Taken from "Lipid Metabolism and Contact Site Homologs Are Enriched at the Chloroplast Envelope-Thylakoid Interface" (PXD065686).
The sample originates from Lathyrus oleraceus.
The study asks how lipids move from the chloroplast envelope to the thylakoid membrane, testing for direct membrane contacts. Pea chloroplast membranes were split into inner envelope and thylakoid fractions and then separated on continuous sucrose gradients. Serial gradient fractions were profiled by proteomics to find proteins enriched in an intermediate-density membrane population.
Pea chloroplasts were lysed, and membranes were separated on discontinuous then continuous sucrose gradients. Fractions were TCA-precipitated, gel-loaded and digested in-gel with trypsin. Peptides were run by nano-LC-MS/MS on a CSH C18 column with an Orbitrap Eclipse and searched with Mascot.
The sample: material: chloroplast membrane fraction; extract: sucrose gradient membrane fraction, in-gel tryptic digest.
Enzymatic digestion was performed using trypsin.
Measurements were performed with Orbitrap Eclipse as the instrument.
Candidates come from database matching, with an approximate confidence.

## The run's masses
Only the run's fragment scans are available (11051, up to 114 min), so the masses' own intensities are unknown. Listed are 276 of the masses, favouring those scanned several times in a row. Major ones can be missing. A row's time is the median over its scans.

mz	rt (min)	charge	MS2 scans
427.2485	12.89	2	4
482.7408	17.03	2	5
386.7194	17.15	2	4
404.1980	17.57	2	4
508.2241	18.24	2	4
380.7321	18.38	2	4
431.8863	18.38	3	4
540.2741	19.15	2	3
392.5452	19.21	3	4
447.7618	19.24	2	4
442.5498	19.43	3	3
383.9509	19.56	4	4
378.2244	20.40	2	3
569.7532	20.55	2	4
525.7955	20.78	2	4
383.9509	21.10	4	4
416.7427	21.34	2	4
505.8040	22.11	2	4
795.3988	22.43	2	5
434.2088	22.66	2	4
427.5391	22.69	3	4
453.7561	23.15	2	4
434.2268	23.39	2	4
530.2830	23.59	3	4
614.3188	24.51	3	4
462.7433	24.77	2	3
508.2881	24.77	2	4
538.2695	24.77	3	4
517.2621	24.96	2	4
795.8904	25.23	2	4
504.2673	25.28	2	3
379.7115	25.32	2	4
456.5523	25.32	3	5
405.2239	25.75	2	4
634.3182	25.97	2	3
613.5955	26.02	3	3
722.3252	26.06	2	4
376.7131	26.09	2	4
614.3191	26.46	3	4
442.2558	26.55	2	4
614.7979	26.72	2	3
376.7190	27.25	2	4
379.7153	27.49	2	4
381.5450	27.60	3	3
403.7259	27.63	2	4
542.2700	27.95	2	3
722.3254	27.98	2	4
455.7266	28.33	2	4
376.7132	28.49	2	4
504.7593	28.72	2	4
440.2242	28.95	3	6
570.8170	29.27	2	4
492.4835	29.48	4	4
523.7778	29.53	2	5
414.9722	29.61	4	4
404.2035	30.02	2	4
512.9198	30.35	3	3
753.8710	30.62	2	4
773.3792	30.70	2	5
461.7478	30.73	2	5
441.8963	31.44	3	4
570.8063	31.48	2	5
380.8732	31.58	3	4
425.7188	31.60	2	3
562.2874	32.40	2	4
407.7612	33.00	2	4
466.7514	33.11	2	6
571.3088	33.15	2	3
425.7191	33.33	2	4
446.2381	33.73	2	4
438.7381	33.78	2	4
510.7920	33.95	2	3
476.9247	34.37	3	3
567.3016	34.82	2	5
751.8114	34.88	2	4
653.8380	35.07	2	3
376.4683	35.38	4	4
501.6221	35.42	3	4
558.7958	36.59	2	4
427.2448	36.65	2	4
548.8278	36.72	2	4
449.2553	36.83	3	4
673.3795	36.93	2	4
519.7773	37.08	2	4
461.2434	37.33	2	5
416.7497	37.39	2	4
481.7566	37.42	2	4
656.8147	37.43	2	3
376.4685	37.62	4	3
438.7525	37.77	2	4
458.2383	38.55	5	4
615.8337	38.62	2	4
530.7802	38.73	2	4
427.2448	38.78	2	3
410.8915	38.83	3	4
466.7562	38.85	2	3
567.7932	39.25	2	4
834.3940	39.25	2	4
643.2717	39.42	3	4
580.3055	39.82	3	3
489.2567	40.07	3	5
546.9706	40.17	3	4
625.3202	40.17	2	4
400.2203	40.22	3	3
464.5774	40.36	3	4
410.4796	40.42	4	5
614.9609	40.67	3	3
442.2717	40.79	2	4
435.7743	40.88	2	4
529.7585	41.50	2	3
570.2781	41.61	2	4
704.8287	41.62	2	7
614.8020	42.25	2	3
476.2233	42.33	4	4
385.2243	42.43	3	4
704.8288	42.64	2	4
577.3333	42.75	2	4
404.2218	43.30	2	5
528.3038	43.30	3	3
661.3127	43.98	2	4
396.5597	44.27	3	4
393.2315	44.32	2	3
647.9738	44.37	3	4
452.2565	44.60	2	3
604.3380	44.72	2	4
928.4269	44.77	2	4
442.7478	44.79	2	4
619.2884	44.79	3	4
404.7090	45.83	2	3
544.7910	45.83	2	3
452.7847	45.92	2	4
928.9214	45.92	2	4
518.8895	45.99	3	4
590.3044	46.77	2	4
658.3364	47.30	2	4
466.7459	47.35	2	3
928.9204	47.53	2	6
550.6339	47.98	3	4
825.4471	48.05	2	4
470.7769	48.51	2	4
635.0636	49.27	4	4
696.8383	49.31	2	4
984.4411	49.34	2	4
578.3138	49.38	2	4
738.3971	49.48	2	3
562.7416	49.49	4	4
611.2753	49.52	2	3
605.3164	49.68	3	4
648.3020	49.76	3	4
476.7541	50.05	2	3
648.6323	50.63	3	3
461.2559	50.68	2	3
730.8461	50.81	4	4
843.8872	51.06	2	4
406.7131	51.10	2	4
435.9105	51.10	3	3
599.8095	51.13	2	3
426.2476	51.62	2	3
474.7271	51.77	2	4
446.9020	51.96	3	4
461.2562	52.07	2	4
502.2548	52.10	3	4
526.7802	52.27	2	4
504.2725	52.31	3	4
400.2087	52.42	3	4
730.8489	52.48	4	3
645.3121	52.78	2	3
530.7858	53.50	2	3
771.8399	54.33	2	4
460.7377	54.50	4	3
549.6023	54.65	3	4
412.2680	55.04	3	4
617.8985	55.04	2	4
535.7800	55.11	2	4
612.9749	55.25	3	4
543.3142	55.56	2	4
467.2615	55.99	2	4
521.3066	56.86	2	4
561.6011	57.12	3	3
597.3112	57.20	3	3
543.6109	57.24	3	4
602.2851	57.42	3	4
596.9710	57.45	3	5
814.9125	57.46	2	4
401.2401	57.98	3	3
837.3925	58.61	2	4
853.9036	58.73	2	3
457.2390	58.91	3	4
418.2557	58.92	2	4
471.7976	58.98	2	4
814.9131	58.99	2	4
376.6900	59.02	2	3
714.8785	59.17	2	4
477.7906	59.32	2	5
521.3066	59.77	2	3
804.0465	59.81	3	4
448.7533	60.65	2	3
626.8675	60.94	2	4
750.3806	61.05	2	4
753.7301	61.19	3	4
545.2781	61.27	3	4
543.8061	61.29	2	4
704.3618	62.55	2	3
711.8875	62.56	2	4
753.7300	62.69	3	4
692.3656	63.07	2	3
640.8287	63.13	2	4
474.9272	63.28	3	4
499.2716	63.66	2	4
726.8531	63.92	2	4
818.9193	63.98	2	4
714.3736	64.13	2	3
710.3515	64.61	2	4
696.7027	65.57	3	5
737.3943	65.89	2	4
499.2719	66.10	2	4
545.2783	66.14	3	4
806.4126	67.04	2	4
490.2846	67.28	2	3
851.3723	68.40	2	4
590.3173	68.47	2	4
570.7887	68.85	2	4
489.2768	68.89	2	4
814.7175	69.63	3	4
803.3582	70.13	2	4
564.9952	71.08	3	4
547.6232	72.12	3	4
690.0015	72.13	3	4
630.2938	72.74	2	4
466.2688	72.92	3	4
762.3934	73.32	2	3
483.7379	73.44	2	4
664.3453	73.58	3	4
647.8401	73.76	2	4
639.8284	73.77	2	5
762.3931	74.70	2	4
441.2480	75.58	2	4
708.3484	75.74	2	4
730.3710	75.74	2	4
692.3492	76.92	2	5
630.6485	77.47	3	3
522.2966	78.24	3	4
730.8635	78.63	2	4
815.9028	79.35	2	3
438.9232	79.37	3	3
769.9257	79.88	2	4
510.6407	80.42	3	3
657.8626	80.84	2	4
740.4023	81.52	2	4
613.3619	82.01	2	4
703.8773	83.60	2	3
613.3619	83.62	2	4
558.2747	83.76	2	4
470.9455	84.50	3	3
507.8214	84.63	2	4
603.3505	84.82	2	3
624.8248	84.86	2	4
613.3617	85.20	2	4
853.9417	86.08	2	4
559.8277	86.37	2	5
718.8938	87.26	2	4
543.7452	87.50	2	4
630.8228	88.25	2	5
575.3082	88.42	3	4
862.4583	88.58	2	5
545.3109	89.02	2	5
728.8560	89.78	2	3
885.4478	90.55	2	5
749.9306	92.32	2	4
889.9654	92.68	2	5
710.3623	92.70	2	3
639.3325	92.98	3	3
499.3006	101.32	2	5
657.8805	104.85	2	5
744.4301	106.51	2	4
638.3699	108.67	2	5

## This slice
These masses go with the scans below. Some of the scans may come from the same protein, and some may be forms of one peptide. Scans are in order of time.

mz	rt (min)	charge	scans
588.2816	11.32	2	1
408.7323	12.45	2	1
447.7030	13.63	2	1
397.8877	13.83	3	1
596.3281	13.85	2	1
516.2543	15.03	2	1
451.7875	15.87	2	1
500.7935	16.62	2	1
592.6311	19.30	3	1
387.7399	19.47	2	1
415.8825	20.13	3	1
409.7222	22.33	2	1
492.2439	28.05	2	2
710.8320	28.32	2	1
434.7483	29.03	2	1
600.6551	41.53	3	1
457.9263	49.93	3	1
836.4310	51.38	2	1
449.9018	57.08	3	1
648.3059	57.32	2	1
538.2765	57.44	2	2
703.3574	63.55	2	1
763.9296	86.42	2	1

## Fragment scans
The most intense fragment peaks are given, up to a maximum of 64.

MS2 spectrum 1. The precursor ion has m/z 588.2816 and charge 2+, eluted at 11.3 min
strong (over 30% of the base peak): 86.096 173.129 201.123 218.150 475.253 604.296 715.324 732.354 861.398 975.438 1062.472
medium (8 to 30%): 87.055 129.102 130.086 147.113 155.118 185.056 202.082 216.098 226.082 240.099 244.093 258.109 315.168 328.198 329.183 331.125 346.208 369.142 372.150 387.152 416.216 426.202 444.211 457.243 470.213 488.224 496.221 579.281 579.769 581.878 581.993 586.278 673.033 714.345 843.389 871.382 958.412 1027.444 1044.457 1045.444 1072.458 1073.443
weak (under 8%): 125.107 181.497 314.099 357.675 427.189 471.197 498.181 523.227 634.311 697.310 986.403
Ions assigned: 975.438 y_8; 732.354 y_6; 1062.472 y_9; 861.398 y_7; 604.296 y_5; 173.129 a_2; 475.253 y_4; 86.096 Imm-L/I; 201.123 b_2; 218.150 y_2; 715.324 y_6-NH3; 958.412 b_8; 147.113 y_1; 843.389 y_7-H2O; 346.208 y_3; 714.345 y_6-H2O; 488.224 y_8 2+; 244.093 NE internal; 1045.444 y_9-NH3; 331.125 SNE internal; 444.211 b_4; 579.769 parent-NH3 2+; 226.082 NE-H2O internal; 1044.457 y_9-H2O; 216.098 NE-CO internal; 369.142 EQE-H2O internal; 329.183 y_3-NH3; 129.102 y_1-H2O; 202.082 SN internal; 457.243 y_4-H2O; 328.198 y_3-H2O; 87.055 Imm-N; 240.099 EQ-H2O internal; 315.168 b_3; 130.086 y_1-NH3; 387.152 EQE internal; 416.216 a_4; 258.109 EQ internal; 372.150 NEQ internal; 426.202 b_4-H2O; 579.281 parent-H2O 2+; 523.227 y_9-NH3 2+; 357.675 y_6-H2O 2+
Likeliest peptide: LSNEQEEQAK - almost certain, 99%

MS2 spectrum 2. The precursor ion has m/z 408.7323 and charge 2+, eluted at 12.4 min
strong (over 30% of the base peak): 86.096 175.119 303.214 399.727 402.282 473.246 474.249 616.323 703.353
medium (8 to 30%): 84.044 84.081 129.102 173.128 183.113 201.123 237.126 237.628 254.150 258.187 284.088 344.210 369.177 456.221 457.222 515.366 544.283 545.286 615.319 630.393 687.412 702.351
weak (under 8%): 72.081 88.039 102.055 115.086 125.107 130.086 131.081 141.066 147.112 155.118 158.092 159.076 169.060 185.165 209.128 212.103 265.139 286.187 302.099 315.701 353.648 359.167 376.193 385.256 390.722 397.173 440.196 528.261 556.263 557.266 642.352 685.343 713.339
Ions assigned: 86.096 Imm-L/I; 399.727 parent-H2O 2+; 402.282 y_3; 303.214 y_2; 175.119 y_1; 515.366 y_4; 258.187 y_4 2+; 84.044 Imm-E-H2O; 344.210 y_6 2+; 284.088 b_3-H2O; 687.412 y_6; 630.393 y_5; 84.081 Imm-K-NH3; 169.060 b_2-H2O; 102.055 a_1; 315.701 y_5 2+; 159.076 a_2; 642.352 b_6; 286.187 y_2-NH3; 302.099 b_3; 88.039 Imm-D; 397.173 b_4-H2O; 385.256 y_3-NH3; 72.081 Imm-V; 158.092 y_1-NH3
Likeliest peptide: EGDLVKR - almost certain, 99%
Likely interfering peptide: LSAAPNSR, charge 2, m/z 408.22; its peaks: 201.123 b_2; 376.193 y_3; 473.246 y_4; 544.283 y_5; 615.319 y_6; 702.351 y_7

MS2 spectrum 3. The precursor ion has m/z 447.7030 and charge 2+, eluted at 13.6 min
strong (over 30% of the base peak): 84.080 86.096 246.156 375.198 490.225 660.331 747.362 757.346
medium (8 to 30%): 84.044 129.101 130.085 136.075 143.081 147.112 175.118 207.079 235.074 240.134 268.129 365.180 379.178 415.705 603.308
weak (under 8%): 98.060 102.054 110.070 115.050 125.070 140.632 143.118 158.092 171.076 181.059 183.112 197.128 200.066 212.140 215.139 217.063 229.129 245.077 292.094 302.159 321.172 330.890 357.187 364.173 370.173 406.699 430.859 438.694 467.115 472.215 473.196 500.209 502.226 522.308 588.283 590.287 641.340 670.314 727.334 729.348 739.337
Ions assigned: 490.225 y_4; 660.331 y_6; 246.156 y_2; 747.362 y_7; 375.198 y_3; 86.096 Imm-L/I; 235.074 b_2; 603.308 y_5; 175.118 y_1; 365.180 y_7-H2O 2+; 207.079 a_2; 84.044 Imm-E-H2O; 415.705 parent-CH4SO 2+; 292.094 b_3; 171.076 b_2-CH4SO; 729.348 y_7-H2O; 357.187 y_3-H2O; 102.054 Imm-E; 473.196 y_4-NH3; 472.215 y_4-H2O; 245.077 DE internal; 158.092 y_1-NH3; 302.159 y_5 2+; 438.694 parent-H2O 2+; 229.129 y_2-NH3; 217.063 b_2-H2O
Likeliest peptide: M(ox)SGLDEAR - almost certain, 99%

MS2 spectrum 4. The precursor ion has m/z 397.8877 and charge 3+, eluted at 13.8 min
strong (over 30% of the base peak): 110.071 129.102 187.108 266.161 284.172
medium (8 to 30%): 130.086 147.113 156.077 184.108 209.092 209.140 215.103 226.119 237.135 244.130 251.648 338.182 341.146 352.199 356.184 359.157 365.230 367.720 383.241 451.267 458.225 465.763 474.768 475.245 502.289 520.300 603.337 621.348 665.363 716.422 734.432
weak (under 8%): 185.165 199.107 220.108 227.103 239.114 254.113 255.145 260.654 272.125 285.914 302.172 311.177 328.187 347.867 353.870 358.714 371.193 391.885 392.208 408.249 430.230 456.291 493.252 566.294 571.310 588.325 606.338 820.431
Ions assigned: 129.102 y_1-H2O; 110.071 Imm-H; 187.108 DV-CO internal; 266.161 y_2-H2O; 284.172 y_2; 621.348 y_5; 237.135 HV internal; 734.432 y_6; 458.225 b_4; 226.119 b_2-H2O; 130.086 y_1-NH3; 520.300 y_4; 359.157 b_3; 383.241 y_3; 215.103 DV internal; 147.113 y_1; 474.768 y_8 2+; 603.337 y_5-H2O; 338.182 THV internal; 367.720 y_6 2+; 465.763 y_8-H2O 2+; 341.146 b_3-H2O; 451.267 VLTH internal; 365.230 y_3-H2O; 352.199 LTH internal; 475.245 THVH internal; 209.140 HV-CO internal; 502.289 y_4-H2O; 244.130 b_2; 716.422 y_6-H2O; 239.114 TH internal; 358.714 y_6-H2O 2+; 302.172 y_5-H2O 2+; 227.103 b_2-NH3; 311.177 y_5 2+; 430.230 a_4; 392.208 parent-NH3 3+; 571.310 b_5; 260.654 y_4 2+; 391.885 parent-H2O 3+; 408.249 y_7-H2O 2+; 328.187 DVL internal
Likeliest peptide: DKDVLTHVHK - almost certain, 99%

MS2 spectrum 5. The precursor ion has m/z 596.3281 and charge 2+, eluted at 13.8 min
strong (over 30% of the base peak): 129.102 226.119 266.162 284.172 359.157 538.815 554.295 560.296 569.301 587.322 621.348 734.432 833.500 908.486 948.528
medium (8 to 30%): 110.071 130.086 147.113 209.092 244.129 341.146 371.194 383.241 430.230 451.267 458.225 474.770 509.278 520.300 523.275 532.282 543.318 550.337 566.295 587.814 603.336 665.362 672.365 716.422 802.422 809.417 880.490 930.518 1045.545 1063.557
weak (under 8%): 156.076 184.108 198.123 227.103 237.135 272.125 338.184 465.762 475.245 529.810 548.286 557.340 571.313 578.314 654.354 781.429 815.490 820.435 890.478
The same neutral mass as scan 4, in a different charge state and at about the same time. Recurring here: that scan's b_5, y_1, y_2, y_3, y_4, y_5, y_6 and y_8 2+.
Ions assigned: 948.528 y_8; 734.432 y_6; 129.102 y_1-H2O; 621.348 y_5; 833.500 y_7; 359.157 b_3; 587.322 parent-H2O 2+; 284.172 y_2; 226.119 b_2-H2O; 538.815 y_9 2+; 908.486 b_8; 266.162 y_2-H2O; 244.129 b_2; 458.225 b_4; 520.300 y_4; 147.113 y_1; 341.146 b_3-H2O; 383.241 y_3; 523.275 b_9 2+; 110.071 Imm-H; 930.518 y_8-H2O; 1045.545 b_9; 809.417 b_7; 716.422 y_6-H2O; 451.267 VLTH internal; 430.230 a_4; 130.086 y_1-NH3; 880.490 a_8; 603.336 y_5-H2O; 587.814 parent-NH3 2+; 543.318 a_5; 474.770 y_8 2+; 237.135 HV internal; 529.810 y_9-H2O 2+; 890.478 b_8-H2O; 571.313 b_5; 227.103 b_2-NH3; 338.184 THV internal; 815.490 y_7-H2O; 475.245 THVH internal; 654.354 b_6-H2O; 465.762 y_8-H2O 2+
Likeliest peptide: DKDVLTHVHK - almost certain, 99%

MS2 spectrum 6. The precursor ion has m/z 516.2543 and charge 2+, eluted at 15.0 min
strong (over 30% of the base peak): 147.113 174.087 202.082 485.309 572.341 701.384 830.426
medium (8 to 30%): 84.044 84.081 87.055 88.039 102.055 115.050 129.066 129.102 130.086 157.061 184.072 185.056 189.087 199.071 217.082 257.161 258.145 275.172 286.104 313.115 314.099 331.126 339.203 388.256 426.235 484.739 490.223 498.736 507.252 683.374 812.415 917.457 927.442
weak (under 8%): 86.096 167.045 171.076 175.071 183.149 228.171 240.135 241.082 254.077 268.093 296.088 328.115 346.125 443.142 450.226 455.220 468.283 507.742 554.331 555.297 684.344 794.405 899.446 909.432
Ions assigned: 701.384 y_6; 485.309 y_4; 572.341 y_5; 830.426 y_7; 174.087 a_2; 202.082 b_2; 147.113 y_1; 339.203 PLQ internal; 258.145 y_2-NH3; 683.374 y_6-H2O; 275.172 y_2; 812.415 y_7-H2O; 917.457 y_8; 84.044 Imm-E-H2O; 87.055 a_1; 217.082 SE internal; 102.055 Imm-E; 129.102 y_1-H2O; 189.087 SE-CO internal; 331.126 b_3; 130.086 y_1-NH3; 257.161 y_2-H2O; 185.056 b_2-NH3; 313.115 b_3-H2O; 507.252 parent-H2O 2+; 314.099 b_3-NH3; 84.081 Imm-K-NH3; 388.256 y_3; 426.235 SPLQ internal; 199.071 SE-H2O internal; 184.072 b_2-H2O; 554.331 y_5-H2O; 507.742 parent-NH3 2+; 899.446 y_8-H2O; 346.125 SEE internal; 443.142 b_4-NH3; 468.283 y_4-NH3; 328.115 SEE-H2O internal; 86.096 Imm-L/I; 450.226 y_8-H2O 2+
Likeliest peptide: NSEESPLQK - almost certain, 99%

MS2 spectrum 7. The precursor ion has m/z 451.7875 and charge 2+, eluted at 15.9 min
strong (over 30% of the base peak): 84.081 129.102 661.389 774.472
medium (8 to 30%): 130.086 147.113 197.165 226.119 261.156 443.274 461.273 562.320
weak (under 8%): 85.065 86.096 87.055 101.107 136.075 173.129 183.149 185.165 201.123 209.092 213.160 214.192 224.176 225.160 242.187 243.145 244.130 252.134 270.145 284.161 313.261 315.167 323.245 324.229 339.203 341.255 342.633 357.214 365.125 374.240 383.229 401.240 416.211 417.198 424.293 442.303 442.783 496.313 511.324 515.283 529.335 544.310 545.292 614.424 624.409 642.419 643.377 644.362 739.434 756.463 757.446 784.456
Ions assigned: 129.102 y_1-H2O; 84.081 Imm-K-NH3; 661.389 y_6; 774.472 y_7; 562.320 y_5; 261.156 y_2; 443.274 parent-NH3 2+; 461.273 y_4; 147.113 y_1; 130.086 y_1-NH3; 244.130 y_2-NH3; 86.096 Imm-L/I; 225.160 b_2-NH3; 374.240 y_3; 341.255 b_3; 224.176 b_2-H2O; 242.187 b_2; 642.419 b_6; 757.446 y_7-NH3; 323.245 b_3-H2O; 101.107 a_1; 756.463 b_7; 529.335 b_5; 201.123 VT internal; 416.211 TSLN internal; 401.240 LVTS internal; 214.192 a_2; 644.362 y_6-NH3; 643.377 y_6-H2O; 243.145 y_2-H2O; 185.165 LV-CO internal; 739.434 b_7-NH3; 173.129 VT-CO internal; 213.160 LV internal; 313.261 a_3; 324.229 b_3-NH3; 614.424 a_6; 442.783 parent-H2O 2+; 87.055 Imm-N; 357.214 y_3-NH3; 442.303 b_4; 624.409 b_6-H2O; 544.310 y_5-H2O; 511.324 b_5-H2O; 424.293 b_4-H2O; 545.292 y_5-NH3; 315.167 SLN internal
Likeliest peptide: KLVTSLNK - almost certain, 99%

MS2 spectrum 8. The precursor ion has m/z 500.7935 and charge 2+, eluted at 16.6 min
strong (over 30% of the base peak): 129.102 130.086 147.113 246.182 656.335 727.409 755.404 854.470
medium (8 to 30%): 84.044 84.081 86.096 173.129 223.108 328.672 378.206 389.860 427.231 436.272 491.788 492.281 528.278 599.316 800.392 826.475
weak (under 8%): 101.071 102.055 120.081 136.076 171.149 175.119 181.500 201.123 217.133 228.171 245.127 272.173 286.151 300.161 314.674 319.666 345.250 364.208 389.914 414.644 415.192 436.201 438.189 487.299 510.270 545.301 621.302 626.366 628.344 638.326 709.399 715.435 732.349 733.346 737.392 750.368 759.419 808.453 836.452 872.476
Ions assigned: 755.404 b_6; 656.335 b_5; 147.113 y_1; 727.409 a_6; 854.470 b_7; 129.102 y_1-H2O; 130.086 y_1-NH3; 246.182 y_2; 826.475 a_7; 84.081 Imm-K-NH3; 491.788 parent-H2O 2+; 328.672 b_5 2+; 436.272 y_7 2+; 84.044 Imm-E-H2O; 86.096 Imm-L/I; 528.278 b_4; 378.206 b_6 2+; 492.281 parent-NH3 2+; 101.071 Imm-Q; 737.392 b_6-H2O; 319.666 b_5-H2O 2+; 715.435 y_6; 228.171 y_2-H2O; 345.250 y_3; 638.326 b_5-H2O; 510.270 b_4-H2O; 628.344 a_5; 415.192 b_3; 102.055 a_1; 286.151 b_2
Likeliest peptide: ERELQVVK - almost certain, 99%

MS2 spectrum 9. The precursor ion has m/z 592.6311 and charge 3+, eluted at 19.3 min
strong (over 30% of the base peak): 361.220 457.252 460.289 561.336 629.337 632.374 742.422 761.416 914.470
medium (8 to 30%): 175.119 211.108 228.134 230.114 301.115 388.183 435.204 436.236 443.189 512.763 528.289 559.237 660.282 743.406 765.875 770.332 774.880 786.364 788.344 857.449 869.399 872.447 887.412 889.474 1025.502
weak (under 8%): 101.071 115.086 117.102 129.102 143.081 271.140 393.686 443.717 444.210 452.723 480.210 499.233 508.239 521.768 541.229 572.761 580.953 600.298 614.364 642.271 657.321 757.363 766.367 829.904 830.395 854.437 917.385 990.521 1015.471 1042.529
Ions assigned: 632.374 y_6; 761.416 y_7; 561.336 y_5; 361.220 y_3; 460.289 y_4; 889.474 y_8; 774.880 y_14 2+; 228.134 b_2; 786.364 b_7; 872.447 y_8-NH3; 743.406 y_7-H2O; 436.236 y_8-H2O 2+; 175.119 y_1; 887.412 b_8; 211.108 b_2-NH3; 869.399 b_8-H2O; 435.204 b_8-H2O 2+; 765.875 y_14-H2O 2+; 230.114 TQ internal; 990.521 y_9; 766.367 y_14-NH3 2+; 101.071 Imm-Q; 1015.471 b_9; 614.364 y_6-H2O; 499.233 b_9-H2O 2+; 600.298 b_5; 829.904 y_15-H2O 2+; 572.761 b_10 2+; 830.395 y_15-NH3 2+; 657.321 b_6; 508.239 b_9 2+; 393.686 b_7 2+; 444.210 b_8 2+
Likeliest peptide: VQKDEGETQEATVSVR - almost certain, 99%

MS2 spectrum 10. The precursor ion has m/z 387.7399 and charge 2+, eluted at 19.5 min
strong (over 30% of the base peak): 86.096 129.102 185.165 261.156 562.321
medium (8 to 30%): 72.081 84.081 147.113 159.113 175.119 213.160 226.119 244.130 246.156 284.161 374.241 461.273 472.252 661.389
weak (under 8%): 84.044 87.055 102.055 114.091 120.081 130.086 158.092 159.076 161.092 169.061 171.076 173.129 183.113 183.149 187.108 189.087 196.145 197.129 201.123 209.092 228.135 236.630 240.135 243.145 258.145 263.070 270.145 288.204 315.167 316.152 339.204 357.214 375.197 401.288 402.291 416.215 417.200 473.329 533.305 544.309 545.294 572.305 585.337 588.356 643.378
Compared with scan 7, the neutral mass is about 128.10 Da lighter. The peaks in common include scan 7's y_1, y_2, y_3, y_4, y_5 and y_6. Shifted by that mass: scan 7's b_3 to 213.160 (b_2 here).
Ions assigned: 86.096 Imm-L/I; 185.165 a_2; 562.321 y_5; 129.102 y_1-H2O; 261.156 y_2; 84.081 Imm-K-NH3; 72.081 Imm-V; 374.241 y_3; 461.273 y_4; 147.113 y_1; 244.130 y_2-NH3; 213.160 b_2; 661.389 y_6; 189.087 TS internal; 130.086 y_1-NH3; 173.129 VT-CO internal; 161.092 TS-CO internal; 201.123 VT internal; 228.135 LN internal; 243.145 y_2-H2O; 416.215 TSLN internal; 544.309 y_5-H2O; 643.378 y_6-H2O; 357.214 y_3-NH3; 87.055 Imm-N; 545.294 y_5-NH3; 183.113 VT-H2O internal; 315.167 SLN internal; 171.076 TS-H2O internal
Likeliest peptide: LVTSLNK - almost certain, 99%

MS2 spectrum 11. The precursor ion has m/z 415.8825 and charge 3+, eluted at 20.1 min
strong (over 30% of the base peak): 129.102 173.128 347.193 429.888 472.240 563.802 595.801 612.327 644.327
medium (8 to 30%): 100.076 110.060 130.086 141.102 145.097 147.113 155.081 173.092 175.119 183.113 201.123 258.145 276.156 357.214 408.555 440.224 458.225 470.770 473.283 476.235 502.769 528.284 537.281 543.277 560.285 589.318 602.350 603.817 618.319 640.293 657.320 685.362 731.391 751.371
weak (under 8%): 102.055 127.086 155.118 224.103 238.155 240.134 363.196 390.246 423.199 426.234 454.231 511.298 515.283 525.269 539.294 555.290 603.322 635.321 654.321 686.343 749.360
Ions assigned: 472.240 b_4; 347.193 y_3; 129.102 y_1-H2O; 147.113 y_1; 476.235 y_4; 458.225 y_4-H2O; 543.277 b_5; 640.293 b_6-NH3; 657.320 b_6; 130.086 y_1-NH3; 258.145 y_2-H2O; 589.318 y_5; 357.214 b_3; 276.156 y_2; 102.055 Imm-E; 525.269 b_5-H2O; 454.231 b_4-H2O; 515.283 a_5
Likeliest peptide: KLDDANLEAEK - almost certain, 99%

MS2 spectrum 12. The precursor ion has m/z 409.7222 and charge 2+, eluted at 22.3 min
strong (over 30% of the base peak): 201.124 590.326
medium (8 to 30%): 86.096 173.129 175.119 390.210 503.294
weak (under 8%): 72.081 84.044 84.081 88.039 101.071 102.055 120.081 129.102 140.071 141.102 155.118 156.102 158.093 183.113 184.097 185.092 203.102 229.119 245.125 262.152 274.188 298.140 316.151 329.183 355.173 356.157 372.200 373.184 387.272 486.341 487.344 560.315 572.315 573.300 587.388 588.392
Ions assigned: 201.124 a_2; 590.326 y_5; 86.096 Imm-L/I; 390.210 y_3; 503.294 y_4; 175.119 y_1; 373.184 y_3-NH3; 229.119 b_2; 262.152 y_2; 298.140 b_3-H2O; 84.044 Imm-Q-NH3; 572.315 y_5-H2O; 158.093 y_1-NH3; 101.071 Imm-Q; 573.300 y_5-NH3; 329.183 SIQ internal; 88.039 a_1; 316.151 b_3; 372.200 y_3-H2O; 245.125 y_2-NH3
Likeliest peptide: DISIQSR - almost certain, 99%

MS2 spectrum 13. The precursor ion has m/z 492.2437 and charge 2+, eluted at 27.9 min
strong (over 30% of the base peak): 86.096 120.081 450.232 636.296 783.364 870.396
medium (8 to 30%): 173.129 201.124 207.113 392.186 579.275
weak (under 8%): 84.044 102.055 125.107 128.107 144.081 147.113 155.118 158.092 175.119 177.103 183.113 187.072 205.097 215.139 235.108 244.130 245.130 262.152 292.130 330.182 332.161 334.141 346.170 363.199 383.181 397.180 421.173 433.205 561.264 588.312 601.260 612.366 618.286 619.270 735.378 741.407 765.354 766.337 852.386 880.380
Ions assigned: 636.296 y_6; 783.364 y_7; 120.081 Imm-F; 870.396 y_8; 86.096 Imm-L/I; 450.232 y_4; 173.129 a_2; 579.275 y_5; 201.124 b_2; 207.113 SF-CO internal; 392.186 y_7 2+; 852.386 y_8-H2O; 205.097 FG internal; 175.119 y_1; 363.199 y_3; 618.286 y_6-H2O; 330.182 b_3-H2O; 177.103 FG-CO internal; 262.152 y_2; 334.141 FGE internal; 235.108 SF internal; 765.354 y_7-H2O; 561.264 y_5-H2O; 183.113 b_2-H2O; 292.130 SFG internal; 619.270 y_6-NH3; 383.181 y_7-H2O 2+; 766.337 y_7-NH3; 421.173 SFGE internal; 187.072 GE internal; 433.205 y_4-NH3; 158.092 y_1-NH3; 102.055 Imm-E; 84.044 Imm-E-H2O; 346.170 y_3-NH3
Likeliest peptide: LSFGESTSR - almost certain, 99%

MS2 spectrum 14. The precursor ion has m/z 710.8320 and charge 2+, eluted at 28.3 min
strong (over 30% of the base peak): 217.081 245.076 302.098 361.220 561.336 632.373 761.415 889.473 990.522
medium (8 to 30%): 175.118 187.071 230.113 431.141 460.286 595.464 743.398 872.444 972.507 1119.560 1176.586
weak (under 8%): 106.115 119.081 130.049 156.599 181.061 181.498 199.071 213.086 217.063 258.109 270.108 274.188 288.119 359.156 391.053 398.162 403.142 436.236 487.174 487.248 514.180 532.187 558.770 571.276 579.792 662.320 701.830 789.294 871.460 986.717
Compared with scan 9, this peptide measures about 355.22 Da lighter. Shared peaks include scan 9's y_1, y_3, y_4, y_5, y_6, y_7, y_8 and y_9. Shifted by that mass: scan 9's b_5 to 245.076 (b_2 here), b_6 to 302.098 (b_3 here), b_7 to 431.141 (b_4 here), b_8 to 532.187 (b_5 here).
Ions assigned: 990.522 y_9; 761.415 y_7; 632.373 y_6; 889.473 y_8; 361.220 y_3; 245.076 b_2; 561.336 y_5; 302.098 b_3; 217.081 a_2; 1176.586 y_11; 460.286 y_4; 187.071 EG internal; 431.141 b_4; 175.118 y_1; 1119.560 y_10; 230.113 TQ internal; 872.444 y_8-NH3; 972.507 y_9-H2O; 743.398 y_7-H2O; 701.830 parent-H2O 2+; 514.180 b_5-H2O; 359.156 ETQ internal; 871.460 y_8-H2O; 288.119 GET internal; 487.248 y_9-NH3 2+; 579.792 y_11-H2O 2+; 274.188 y_2; 270.108 GET-H2O internal; 436.236 y_8-H2O 2+; 258.109 QE internal; 789.294 b_7; 532.187 b_5
Likeliest peptide: DEGETQEATVSVR - almost certain, 99%

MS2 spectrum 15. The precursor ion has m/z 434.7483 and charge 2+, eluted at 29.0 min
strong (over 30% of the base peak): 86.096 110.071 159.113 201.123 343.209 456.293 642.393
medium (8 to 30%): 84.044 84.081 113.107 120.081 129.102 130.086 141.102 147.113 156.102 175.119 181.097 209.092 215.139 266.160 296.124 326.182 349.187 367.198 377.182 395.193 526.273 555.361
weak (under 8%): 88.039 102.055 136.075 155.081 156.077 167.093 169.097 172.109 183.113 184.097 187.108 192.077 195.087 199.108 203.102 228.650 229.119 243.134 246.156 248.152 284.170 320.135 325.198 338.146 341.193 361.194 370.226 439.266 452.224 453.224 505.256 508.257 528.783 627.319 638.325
Ions assigned: 343.209 y_3; 456.293 y_4; 86.096 Imm-L/I; 642.393 y_6; 159.113 SV-CO internal; 175.119 y_1; 209.092 b_2-H2O; 141.102 PA-CO internal; 555.361 y_5; 326.182 y_3-NH3; 395.193 b_4-H2O; 84.044 Imm-E-H2O; 296.124 b_3-H2O; 187.108 SV internal; 102.055 a_1; 439.266 y_4-NH3; 370.226 y_7 2+; 199.108 a_2; 325.198 y_3-H2O; 246.156 y_2; 169.097 PA internal; 228.650 y_4 2+
Likeliest peptide: EPSVLPAR - almost certain, 99%

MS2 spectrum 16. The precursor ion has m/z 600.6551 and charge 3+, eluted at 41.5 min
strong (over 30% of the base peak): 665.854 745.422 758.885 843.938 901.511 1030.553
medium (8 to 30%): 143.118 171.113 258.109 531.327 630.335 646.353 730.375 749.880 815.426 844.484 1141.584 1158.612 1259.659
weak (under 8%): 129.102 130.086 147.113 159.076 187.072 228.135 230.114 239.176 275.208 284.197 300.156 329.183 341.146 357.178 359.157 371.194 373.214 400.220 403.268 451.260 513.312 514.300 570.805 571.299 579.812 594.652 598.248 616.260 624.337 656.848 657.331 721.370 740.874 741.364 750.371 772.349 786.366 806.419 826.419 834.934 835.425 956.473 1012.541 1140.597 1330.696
Ions assigned: 758.885 y_14 2+; 843.938 y_16 2+; 901.511 y_8; 745.422 y_6; 1030.553 y_9; 665.854 y_12 2+; 646.353 y_5; 630.335 y_11 2+; 815.426 y_15 2+; 730.375 y_13 2+; 749.880 y_14-H2O 2+; 531.327 y_4; 171.113 b_2; 1259.659 y_11; 143.118 a_2; 1158.612 y_10; 1141.584 y_10-NH3; 844.484 y_7; 258.109 QE internal; 571.299 y_10-NH3 2+; 187.072 GE internal; 834.934 y_16-H2O 2+; 359.157 TQE internal; 1012.541 y_9-H2O; 579.812 y_10 2+; 721.370 y_13-H2O 2+; 1330.696 y_12; 129.102 y_1-H2O; 570.805 y_10-H2O 2+; 514.300 y_4-NH3; 275.208 y_2; 750.371 y_14-NH3 2+; 230.114 TQ internal; 656.848 y_12-H2O 2+; 147.113 y_1; 300.156 LGE internal; 513.312 y_4-H2O; 373.214 y_6 2+; 403.268 y_3; 228.135 GLG internal; 341.146 TQE-H2O internal; 835.425 y_16-NH3 2+; 357.178 GLGE internal; 806.419 y_15-H2O 2+; 956.473 b_10; 451.260 y_8 2+; 159.076 GE-CO internal; 624.337 b_7-H2O; 371.194 LGEA internal; 130.086 y_1-NH3; 284.197 b_3; 594.652 parent-H2O 3+; 1140.597 y_10-H2O
Likeliest peptide: LGLGEATQEGVVDQQKK - almost certain, 99%

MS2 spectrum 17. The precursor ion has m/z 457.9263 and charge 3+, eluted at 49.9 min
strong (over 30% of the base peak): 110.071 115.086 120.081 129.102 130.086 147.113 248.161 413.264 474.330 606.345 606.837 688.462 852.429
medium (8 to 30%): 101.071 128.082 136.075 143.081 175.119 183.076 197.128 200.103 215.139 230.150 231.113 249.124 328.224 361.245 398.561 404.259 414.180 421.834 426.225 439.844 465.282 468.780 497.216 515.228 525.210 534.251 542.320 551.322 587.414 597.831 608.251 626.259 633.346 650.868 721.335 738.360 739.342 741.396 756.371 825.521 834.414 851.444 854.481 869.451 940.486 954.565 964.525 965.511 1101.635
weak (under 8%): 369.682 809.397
Ions assigned: 248.161 y_2; 115.086 a_2; 606.837 y_10-NH3 2+; 606.345 y_10-H2O 2+; 147.113 y_1; 129.102 y_1-H2O; 120.081 Imm-F; 688.462 y_6; 413.264 y_7 2+; 130.086 y_1-NH3; 474.330 y_4; 110.071 Imm-H; 143.081 b_2; 551.322 y_9 2+; 825.521 y_7; 200.103 AQ internal; 230.150 y_2-H2O; 361.245 y_3; 954.565 y_8; 404.259 y_7-H2O 2+; 587.414 y_5; 650.868 y_11 2+; 1101.635 y_9; 468.780 y_8-H2O 2+; 101.071 Imm-Q; 215.139 TI internal; 328.224 TIL internal; 197.128 TI-H2O internal; 542.320 y_9-H2O 2+; 515.228 FEHT internal; 414.180 FEH internal; 465.282 HTIL internal
Likeliest peptide: AAQFEHTILITK - almost certain, 99%

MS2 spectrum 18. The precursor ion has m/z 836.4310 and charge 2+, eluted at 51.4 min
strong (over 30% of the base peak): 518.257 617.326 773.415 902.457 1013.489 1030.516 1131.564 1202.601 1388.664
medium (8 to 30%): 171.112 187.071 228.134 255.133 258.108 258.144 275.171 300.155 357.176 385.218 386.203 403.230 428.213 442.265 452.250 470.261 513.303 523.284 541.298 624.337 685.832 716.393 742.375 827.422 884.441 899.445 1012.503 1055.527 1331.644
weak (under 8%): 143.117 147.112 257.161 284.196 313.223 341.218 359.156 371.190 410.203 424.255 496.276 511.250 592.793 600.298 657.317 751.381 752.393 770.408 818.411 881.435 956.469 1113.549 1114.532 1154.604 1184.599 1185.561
Against scan 16, this peptide measures about 128.10 Da lighter. Shared peaks include that scan's b_2, b_3, b_10 and y_1. Shifted by that mass: that scan's y_3 to 275.171 (y_2 here), y_4 to 403.230 (y_3 here), y_5 to 518.257 (y_4 here), y_6 to 617.326 (y_5 here), y_7 to 716.393 (y_6 here).
Ions assigned: 1131.564 y_10; 773.415 y_7; 1202.601 y_11; 518.257 y_4; 902.457 y_8; 617.326 y_5; 1030.516 y_9; 1013.489 y_9-NH3; 1388.664 y_13; 827.422 parent-H2O 2+; 403.230 y_3; 386.203 y_3-NH3; 357.176 GLGE internal; 1331.644 y_12; 442.265 a_5; 258.108 QE internal; 884.441 y_8-H2O; 513.303 a_6; 300.155 LGE internal; 385.218 y_3-H2O; 624.337 b_7-H2O; 275.171 y_2; 258.144 y_2-NH3; 171.112 b_2; 187.071 GE internal; 716.393 y_6; 541.298 b_6; 470.261 b_5; 899.445 b_9; 452.250 b_5-H2O; 685.832 y_13-H2O 2+; 1012.503 y_9-H2O; 1055.527 b_11; 523.284 b_6-H2O; 228.134 GLG internal; 742.375 y_14-H2O 2+; 143.117 a_2; 600.298 y_5-NH3; 1113.549 y_10-H2O; 371.190 LGEA internal; 1184.599 y_11-H2O; 147.112 y_1; 751.381 y_14 2+; 257.161 y_2-H2O; 359.156 TQE internal; 752.393 b_8-H2O; 284.196 b_3; 1154.604 b_12; 313.223 a_4; 657.317 y_12-H2O 2+; 1114.532 y_10-NH3; 592.793 y_11-H2O 2+; 341.218 b_4; 881.435 b_9-H2O; 956.469 b_10; 770.408 b_8
Likeliest peptide: LGLGEATQEGVVDQQK - almost certain, 99%

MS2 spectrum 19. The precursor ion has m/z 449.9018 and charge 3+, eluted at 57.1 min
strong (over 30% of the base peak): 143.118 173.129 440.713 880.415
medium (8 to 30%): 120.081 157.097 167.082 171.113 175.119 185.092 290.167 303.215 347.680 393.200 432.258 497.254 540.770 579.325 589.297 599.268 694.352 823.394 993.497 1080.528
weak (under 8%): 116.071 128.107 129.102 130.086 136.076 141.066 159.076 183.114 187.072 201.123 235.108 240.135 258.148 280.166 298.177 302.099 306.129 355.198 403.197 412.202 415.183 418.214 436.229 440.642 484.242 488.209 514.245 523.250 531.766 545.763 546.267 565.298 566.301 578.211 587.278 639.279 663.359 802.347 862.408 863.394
Ions assigned: 880.415 y_7; 143.118 a_2; 173.129 SI-CO internal; 440.713 y_7 2+; 540.770 y_9 2+; 303.215 y_2; 185.092 PS internal; 393.200 y_10 3+; 694.352 y_5; 579.325 y_4; 157.097 PS-CO internal; 497.254 y_8 2+; 1080.528 y_9; 175.119 y_1; 993.497 y_8; 290.167 y_4 2+; 120.081 Imm-F; 589.297 y_10 2+; 432.258 y_3; 823.394 y_6; 167.082 PS-H2O internal; 347.680 y_5 2+; 599.268 PSIGED internal; 171.113 b_2; 280.166 LPS-H2O internal; 201.123 SI internal; 863.394 y_7-NH3; 862.408 y_7-H2O; 302.099 GED internal; 484.242 PSIGE internal; 412.202 y_6 2+; 403.197 y_6-H2O 2+; 355.198 b_4; 187.072 GE internal; 298.177 LPS internal; 159.076 GE-CO internal; 531.766 y_9-H2O 2+; 415.183 IGED internal; 183.114 SI-H2O internal
Likeliest peptide: GLPSIGEDFEKR - almost certain, 99%

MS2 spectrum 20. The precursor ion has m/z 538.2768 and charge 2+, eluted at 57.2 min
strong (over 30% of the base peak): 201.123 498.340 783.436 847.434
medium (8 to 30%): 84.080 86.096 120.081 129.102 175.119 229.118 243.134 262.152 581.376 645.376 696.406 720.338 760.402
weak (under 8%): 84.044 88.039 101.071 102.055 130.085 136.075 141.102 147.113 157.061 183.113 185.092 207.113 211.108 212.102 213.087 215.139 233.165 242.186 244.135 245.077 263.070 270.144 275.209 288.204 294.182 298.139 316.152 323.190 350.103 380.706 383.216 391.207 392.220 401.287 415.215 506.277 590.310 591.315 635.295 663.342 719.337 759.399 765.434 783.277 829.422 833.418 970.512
Ions assigned: 201.123 a_2; 847.434 y_7; 498.340 y_4; 783.436 y_7-CH4SO; 760.402 y_6; 645.376 y_5; 86.096 Imm-L/I; 581.376 y_5-CH4SO; 229.118 b_2; 696.406 y_6-CH4SO; 175.119 y_1; 506.277 parent-CH4SO 2+; 380.706 y_6 2+; 323.190 y_5 2+; 288.204 y_2; 829.422 y_7-H2O; 298.139 b_3-H2O; 350.103 SDM(ox) internal; 401.287 y_3; 211.108 b_2-H2O; 316.152 b_3; 88.039 a_1; 415.215 y_7-H2O 2+; 263.070 DM(ox) internal
Likeliest peptide: DLSDM(ox)PLLR - almost certain, 99%

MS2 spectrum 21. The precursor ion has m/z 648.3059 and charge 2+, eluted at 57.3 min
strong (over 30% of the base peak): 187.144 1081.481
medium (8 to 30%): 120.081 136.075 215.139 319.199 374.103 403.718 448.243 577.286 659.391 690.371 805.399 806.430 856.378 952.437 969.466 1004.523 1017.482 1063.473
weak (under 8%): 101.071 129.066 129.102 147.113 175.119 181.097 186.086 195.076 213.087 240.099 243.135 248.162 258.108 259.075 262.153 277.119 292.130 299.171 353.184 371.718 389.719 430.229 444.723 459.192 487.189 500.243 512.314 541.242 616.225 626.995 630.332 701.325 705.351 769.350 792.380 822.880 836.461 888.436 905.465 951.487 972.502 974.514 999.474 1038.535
Ions assigned: 187.144 a_2; 1081.481 y_9; 1017.482 y_9-CH4SO; 805.399 y_7; 215.139 b_2; 952.437 y_8; 577.286 y_5; 448.243 y_4; 319.199 y_3; 690.371 y_6; 1063.473 y_9-H2O; 888.436 y_8-CH4SO; 248.162 y_2; 147.113 y_1; 129.102 y_1-H2O; 243.135 IE internal; 430.229 y_4-H2O; 541.242 y_9 2+; 701.325 b_6-H2O
Likeliest peptide: TIEM(ox)DLEEATK - almost certain, 99%

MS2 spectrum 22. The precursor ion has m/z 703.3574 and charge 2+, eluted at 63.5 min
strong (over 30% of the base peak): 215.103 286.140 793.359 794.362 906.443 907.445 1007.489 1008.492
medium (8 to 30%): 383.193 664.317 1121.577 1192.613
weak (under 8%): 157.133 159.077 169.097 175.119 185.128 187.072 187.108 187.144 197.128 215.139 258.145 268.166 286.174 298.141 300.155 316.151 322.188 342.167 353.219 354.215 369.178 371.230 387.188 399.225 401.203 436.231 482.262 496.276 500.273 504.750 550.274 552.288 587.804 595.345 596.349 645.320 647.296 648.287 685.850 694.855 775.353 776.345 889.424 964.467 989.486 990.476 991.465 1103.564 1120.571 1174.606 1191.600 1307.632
Ions assigned: 286.140 b_3; 215.103 b_2; 1007.489 y_8; 793.359 y_6; 906.443 y_7; 664.317 y_5; 187.108 a_2; 482.262 b_5-H2O; 371.230 a_4; 157.133 AL-CO internal; 187.144 LT-CO internal; 175.119 y_1; 399.225 b_4; 215.139 LT internal; 1120.571 y_9; 401.203 DALT internal; 300.155 DAL internal; 550.274 y_4; 500.273 b_5; 268.166 ALT-H2O internal; 197.128 LT-H2O internal; 889.424 y_7-NH3; 322.188 y_2; 286.174 ALT internal; 185.128 AL internal; 436.231 y_3; 647.296 y_5-NH3; 775.353 y_6-H2O; 187.072 DA internal; 258.145 a_3; 989.486 y_8-H2O; 159.077 DA-CO internal; 595.345 b_6-H2O
Likeliest peptide: VDALTLENNNFR - almost certain, 99%

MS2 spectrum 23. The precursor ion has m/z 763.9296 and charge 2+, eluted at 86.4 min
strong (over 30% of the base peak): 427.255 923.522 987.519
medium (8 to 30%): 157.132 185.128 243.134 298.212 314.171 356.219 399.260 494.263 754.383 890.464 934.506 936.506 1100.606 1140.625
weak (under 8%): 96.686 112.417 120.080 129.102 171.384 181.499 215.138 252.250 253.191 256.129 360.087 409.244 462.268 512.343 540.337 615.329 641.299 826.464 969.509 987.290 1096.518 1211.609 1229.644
Ions assigned: 987.519 y_9; 923.522 y_9-CH4SO; 427.255 b_4; 494.263 y_9 2+; 185.128 b_2; 1100.606 y_10; 314.171 ALE internal; 298.212 b_3; 356.219 LEL internal; 243.134 LE internal; 399.260 a_4; 157.132 a_2; 890.464 y_8; 641.299 PPM(ox)DAI internal; 969.509 y_9-H2O; 540.337 b_5; 1229.644 y_11; 512.343 a_5; 826.464 y_8-CH4SO; 615.329 y_11 2+; 409.244 b_4-H2O; 215.138 LE-CO internal; 129.102 y_1-H2O
Likeliest peptide: IALELPPM(ox)DAILSK - highly likely, 90%

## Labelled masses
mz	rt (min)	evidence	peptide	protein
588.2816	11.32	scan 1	LSNEQEEQAK	MAR-binding filament-like protein 1-1 (A0A9D4ZZZ5)
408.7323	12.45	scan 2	EGDLVKR	ATPA
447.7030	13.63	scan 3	M(ox)SGLDEAR	Methionine aminopeptidase (A0A9D5B5R8)
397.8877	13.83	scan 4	DKDVLTHVHK	PsbP C-terminal domain-containing protein (A0A9D5AK63)
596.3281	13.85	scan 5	DKDVLTHVHK	PsbP C-terminal domain-containing protein (A0A9D5AK63)
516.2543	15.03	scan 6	NSEESPLQK	AB hydrolase-1 domain-containing protein (A0A9D5AN98)
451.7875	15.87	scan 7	KLVTSLNK	MAR-binding filament-like protein 1-1 (A0A9D4ZZZ5)
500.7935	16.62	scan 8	ERELQVVK	Methionine aminopeptidase (A0A9D5B5R8)
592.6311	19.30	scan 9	VQKDEGETQEATVSVR	MAR-binding filament-like protein 1-1 (A0A9D4ZZZ5)
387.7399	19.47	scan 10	LVTSLNK	MAR-binding filament-like protein 1-1 (A0A9D4ZZZ5)
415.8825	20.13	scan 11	KLDDANLEAEK	MAR-binding filament-like protein 1-1 (A0A9D4ZZZ5)
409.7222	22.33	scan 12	DISIQSR	DNA gyrase subunit A, chloroplastic/mitochondrial (A0A9D4W3W8)
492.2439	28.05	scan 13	LSFGESTSR	Sodium/pyruvate cotransporter bass2 (A0A9D5ALA9)
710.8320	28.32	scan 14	DEGETQEATVSVR	MAR-binding filament-like protein 1-1 (A0A9D4ZZZ5)
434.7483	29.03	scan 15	EPSVLPAR	DNA gyrase subunit A, chloroplastic/mitochondrial (A0A9D4W3W8)
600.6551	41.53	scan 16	LGLGEATQEGVVDQQKK	FAX1
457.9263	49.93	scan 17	AAQFEHTILITK	Methionine aminopeptidase (A0A9D5B5R8)
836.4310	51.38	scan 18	LGLGEATQEGVVDQQK	FAX1
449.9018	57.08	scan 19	GLPSIGEDFEKR	Protein LOW PSII ACCUMULATION 1 (A0A9D5B016)
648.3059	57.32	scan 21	TIEM(ox)DLEEATK	MAR-binding filament-like protein 1-1 (A0A9D4ZZZ5)
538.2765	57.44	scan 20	DLSDM(ox)PLLR	AIG1-type G domain-containing protein (A0A9D4WIU8)
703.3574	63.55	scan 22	VDALTLENNNFR	MAR-binding filament-like protein 1-1 (A0A9D4ZZZ5)
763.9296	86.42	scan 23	IALELPPM(ox)DAILSK	Protein LOW PSII ACCUMULATION 1 (A0A9D5B016)

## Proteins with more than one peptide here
- Scans 1, 7, 9, 10, 11, 14, 21 and 22: 8 peptides of MAR-binding filament-like protein 1-1 (KIW84_074473, A0A9D4ZZZ5). These scans cover residues 279-288, 444-455, 591-601, 660-667, 685-695 and 803-818 of its 829 residues.
- Scans 3, 8 and 17: 3 peptides of Methionine aminopeptidase (KIW84_022871, A0A9D5B5R8). These scans cover residues 59-66, 71-78 and 335-346 of its 355 residues.
- Scans 12 and 15: 2 peptides of DNA gyrase subunit A, chloroplastic/mitochondrial (KIW84_061240, A0A9D4W3W8). These scans cover residues 246-253 and 898-904 of its 942 residues.
- Scans 16 and 18: 2 peptides of Plastid inner envelope membrane protein (FAX1, A0A0B4R6Z8). These scans cover residues 88-104 of its 232 residues.
- Scans 19 and 23: 2 peptides of Protein LOW PSII ACCUMULATION 1 (KIW84_030999, A0A9D5B016). These scans cover residues 352-363 and 431-444 of its 447 residues.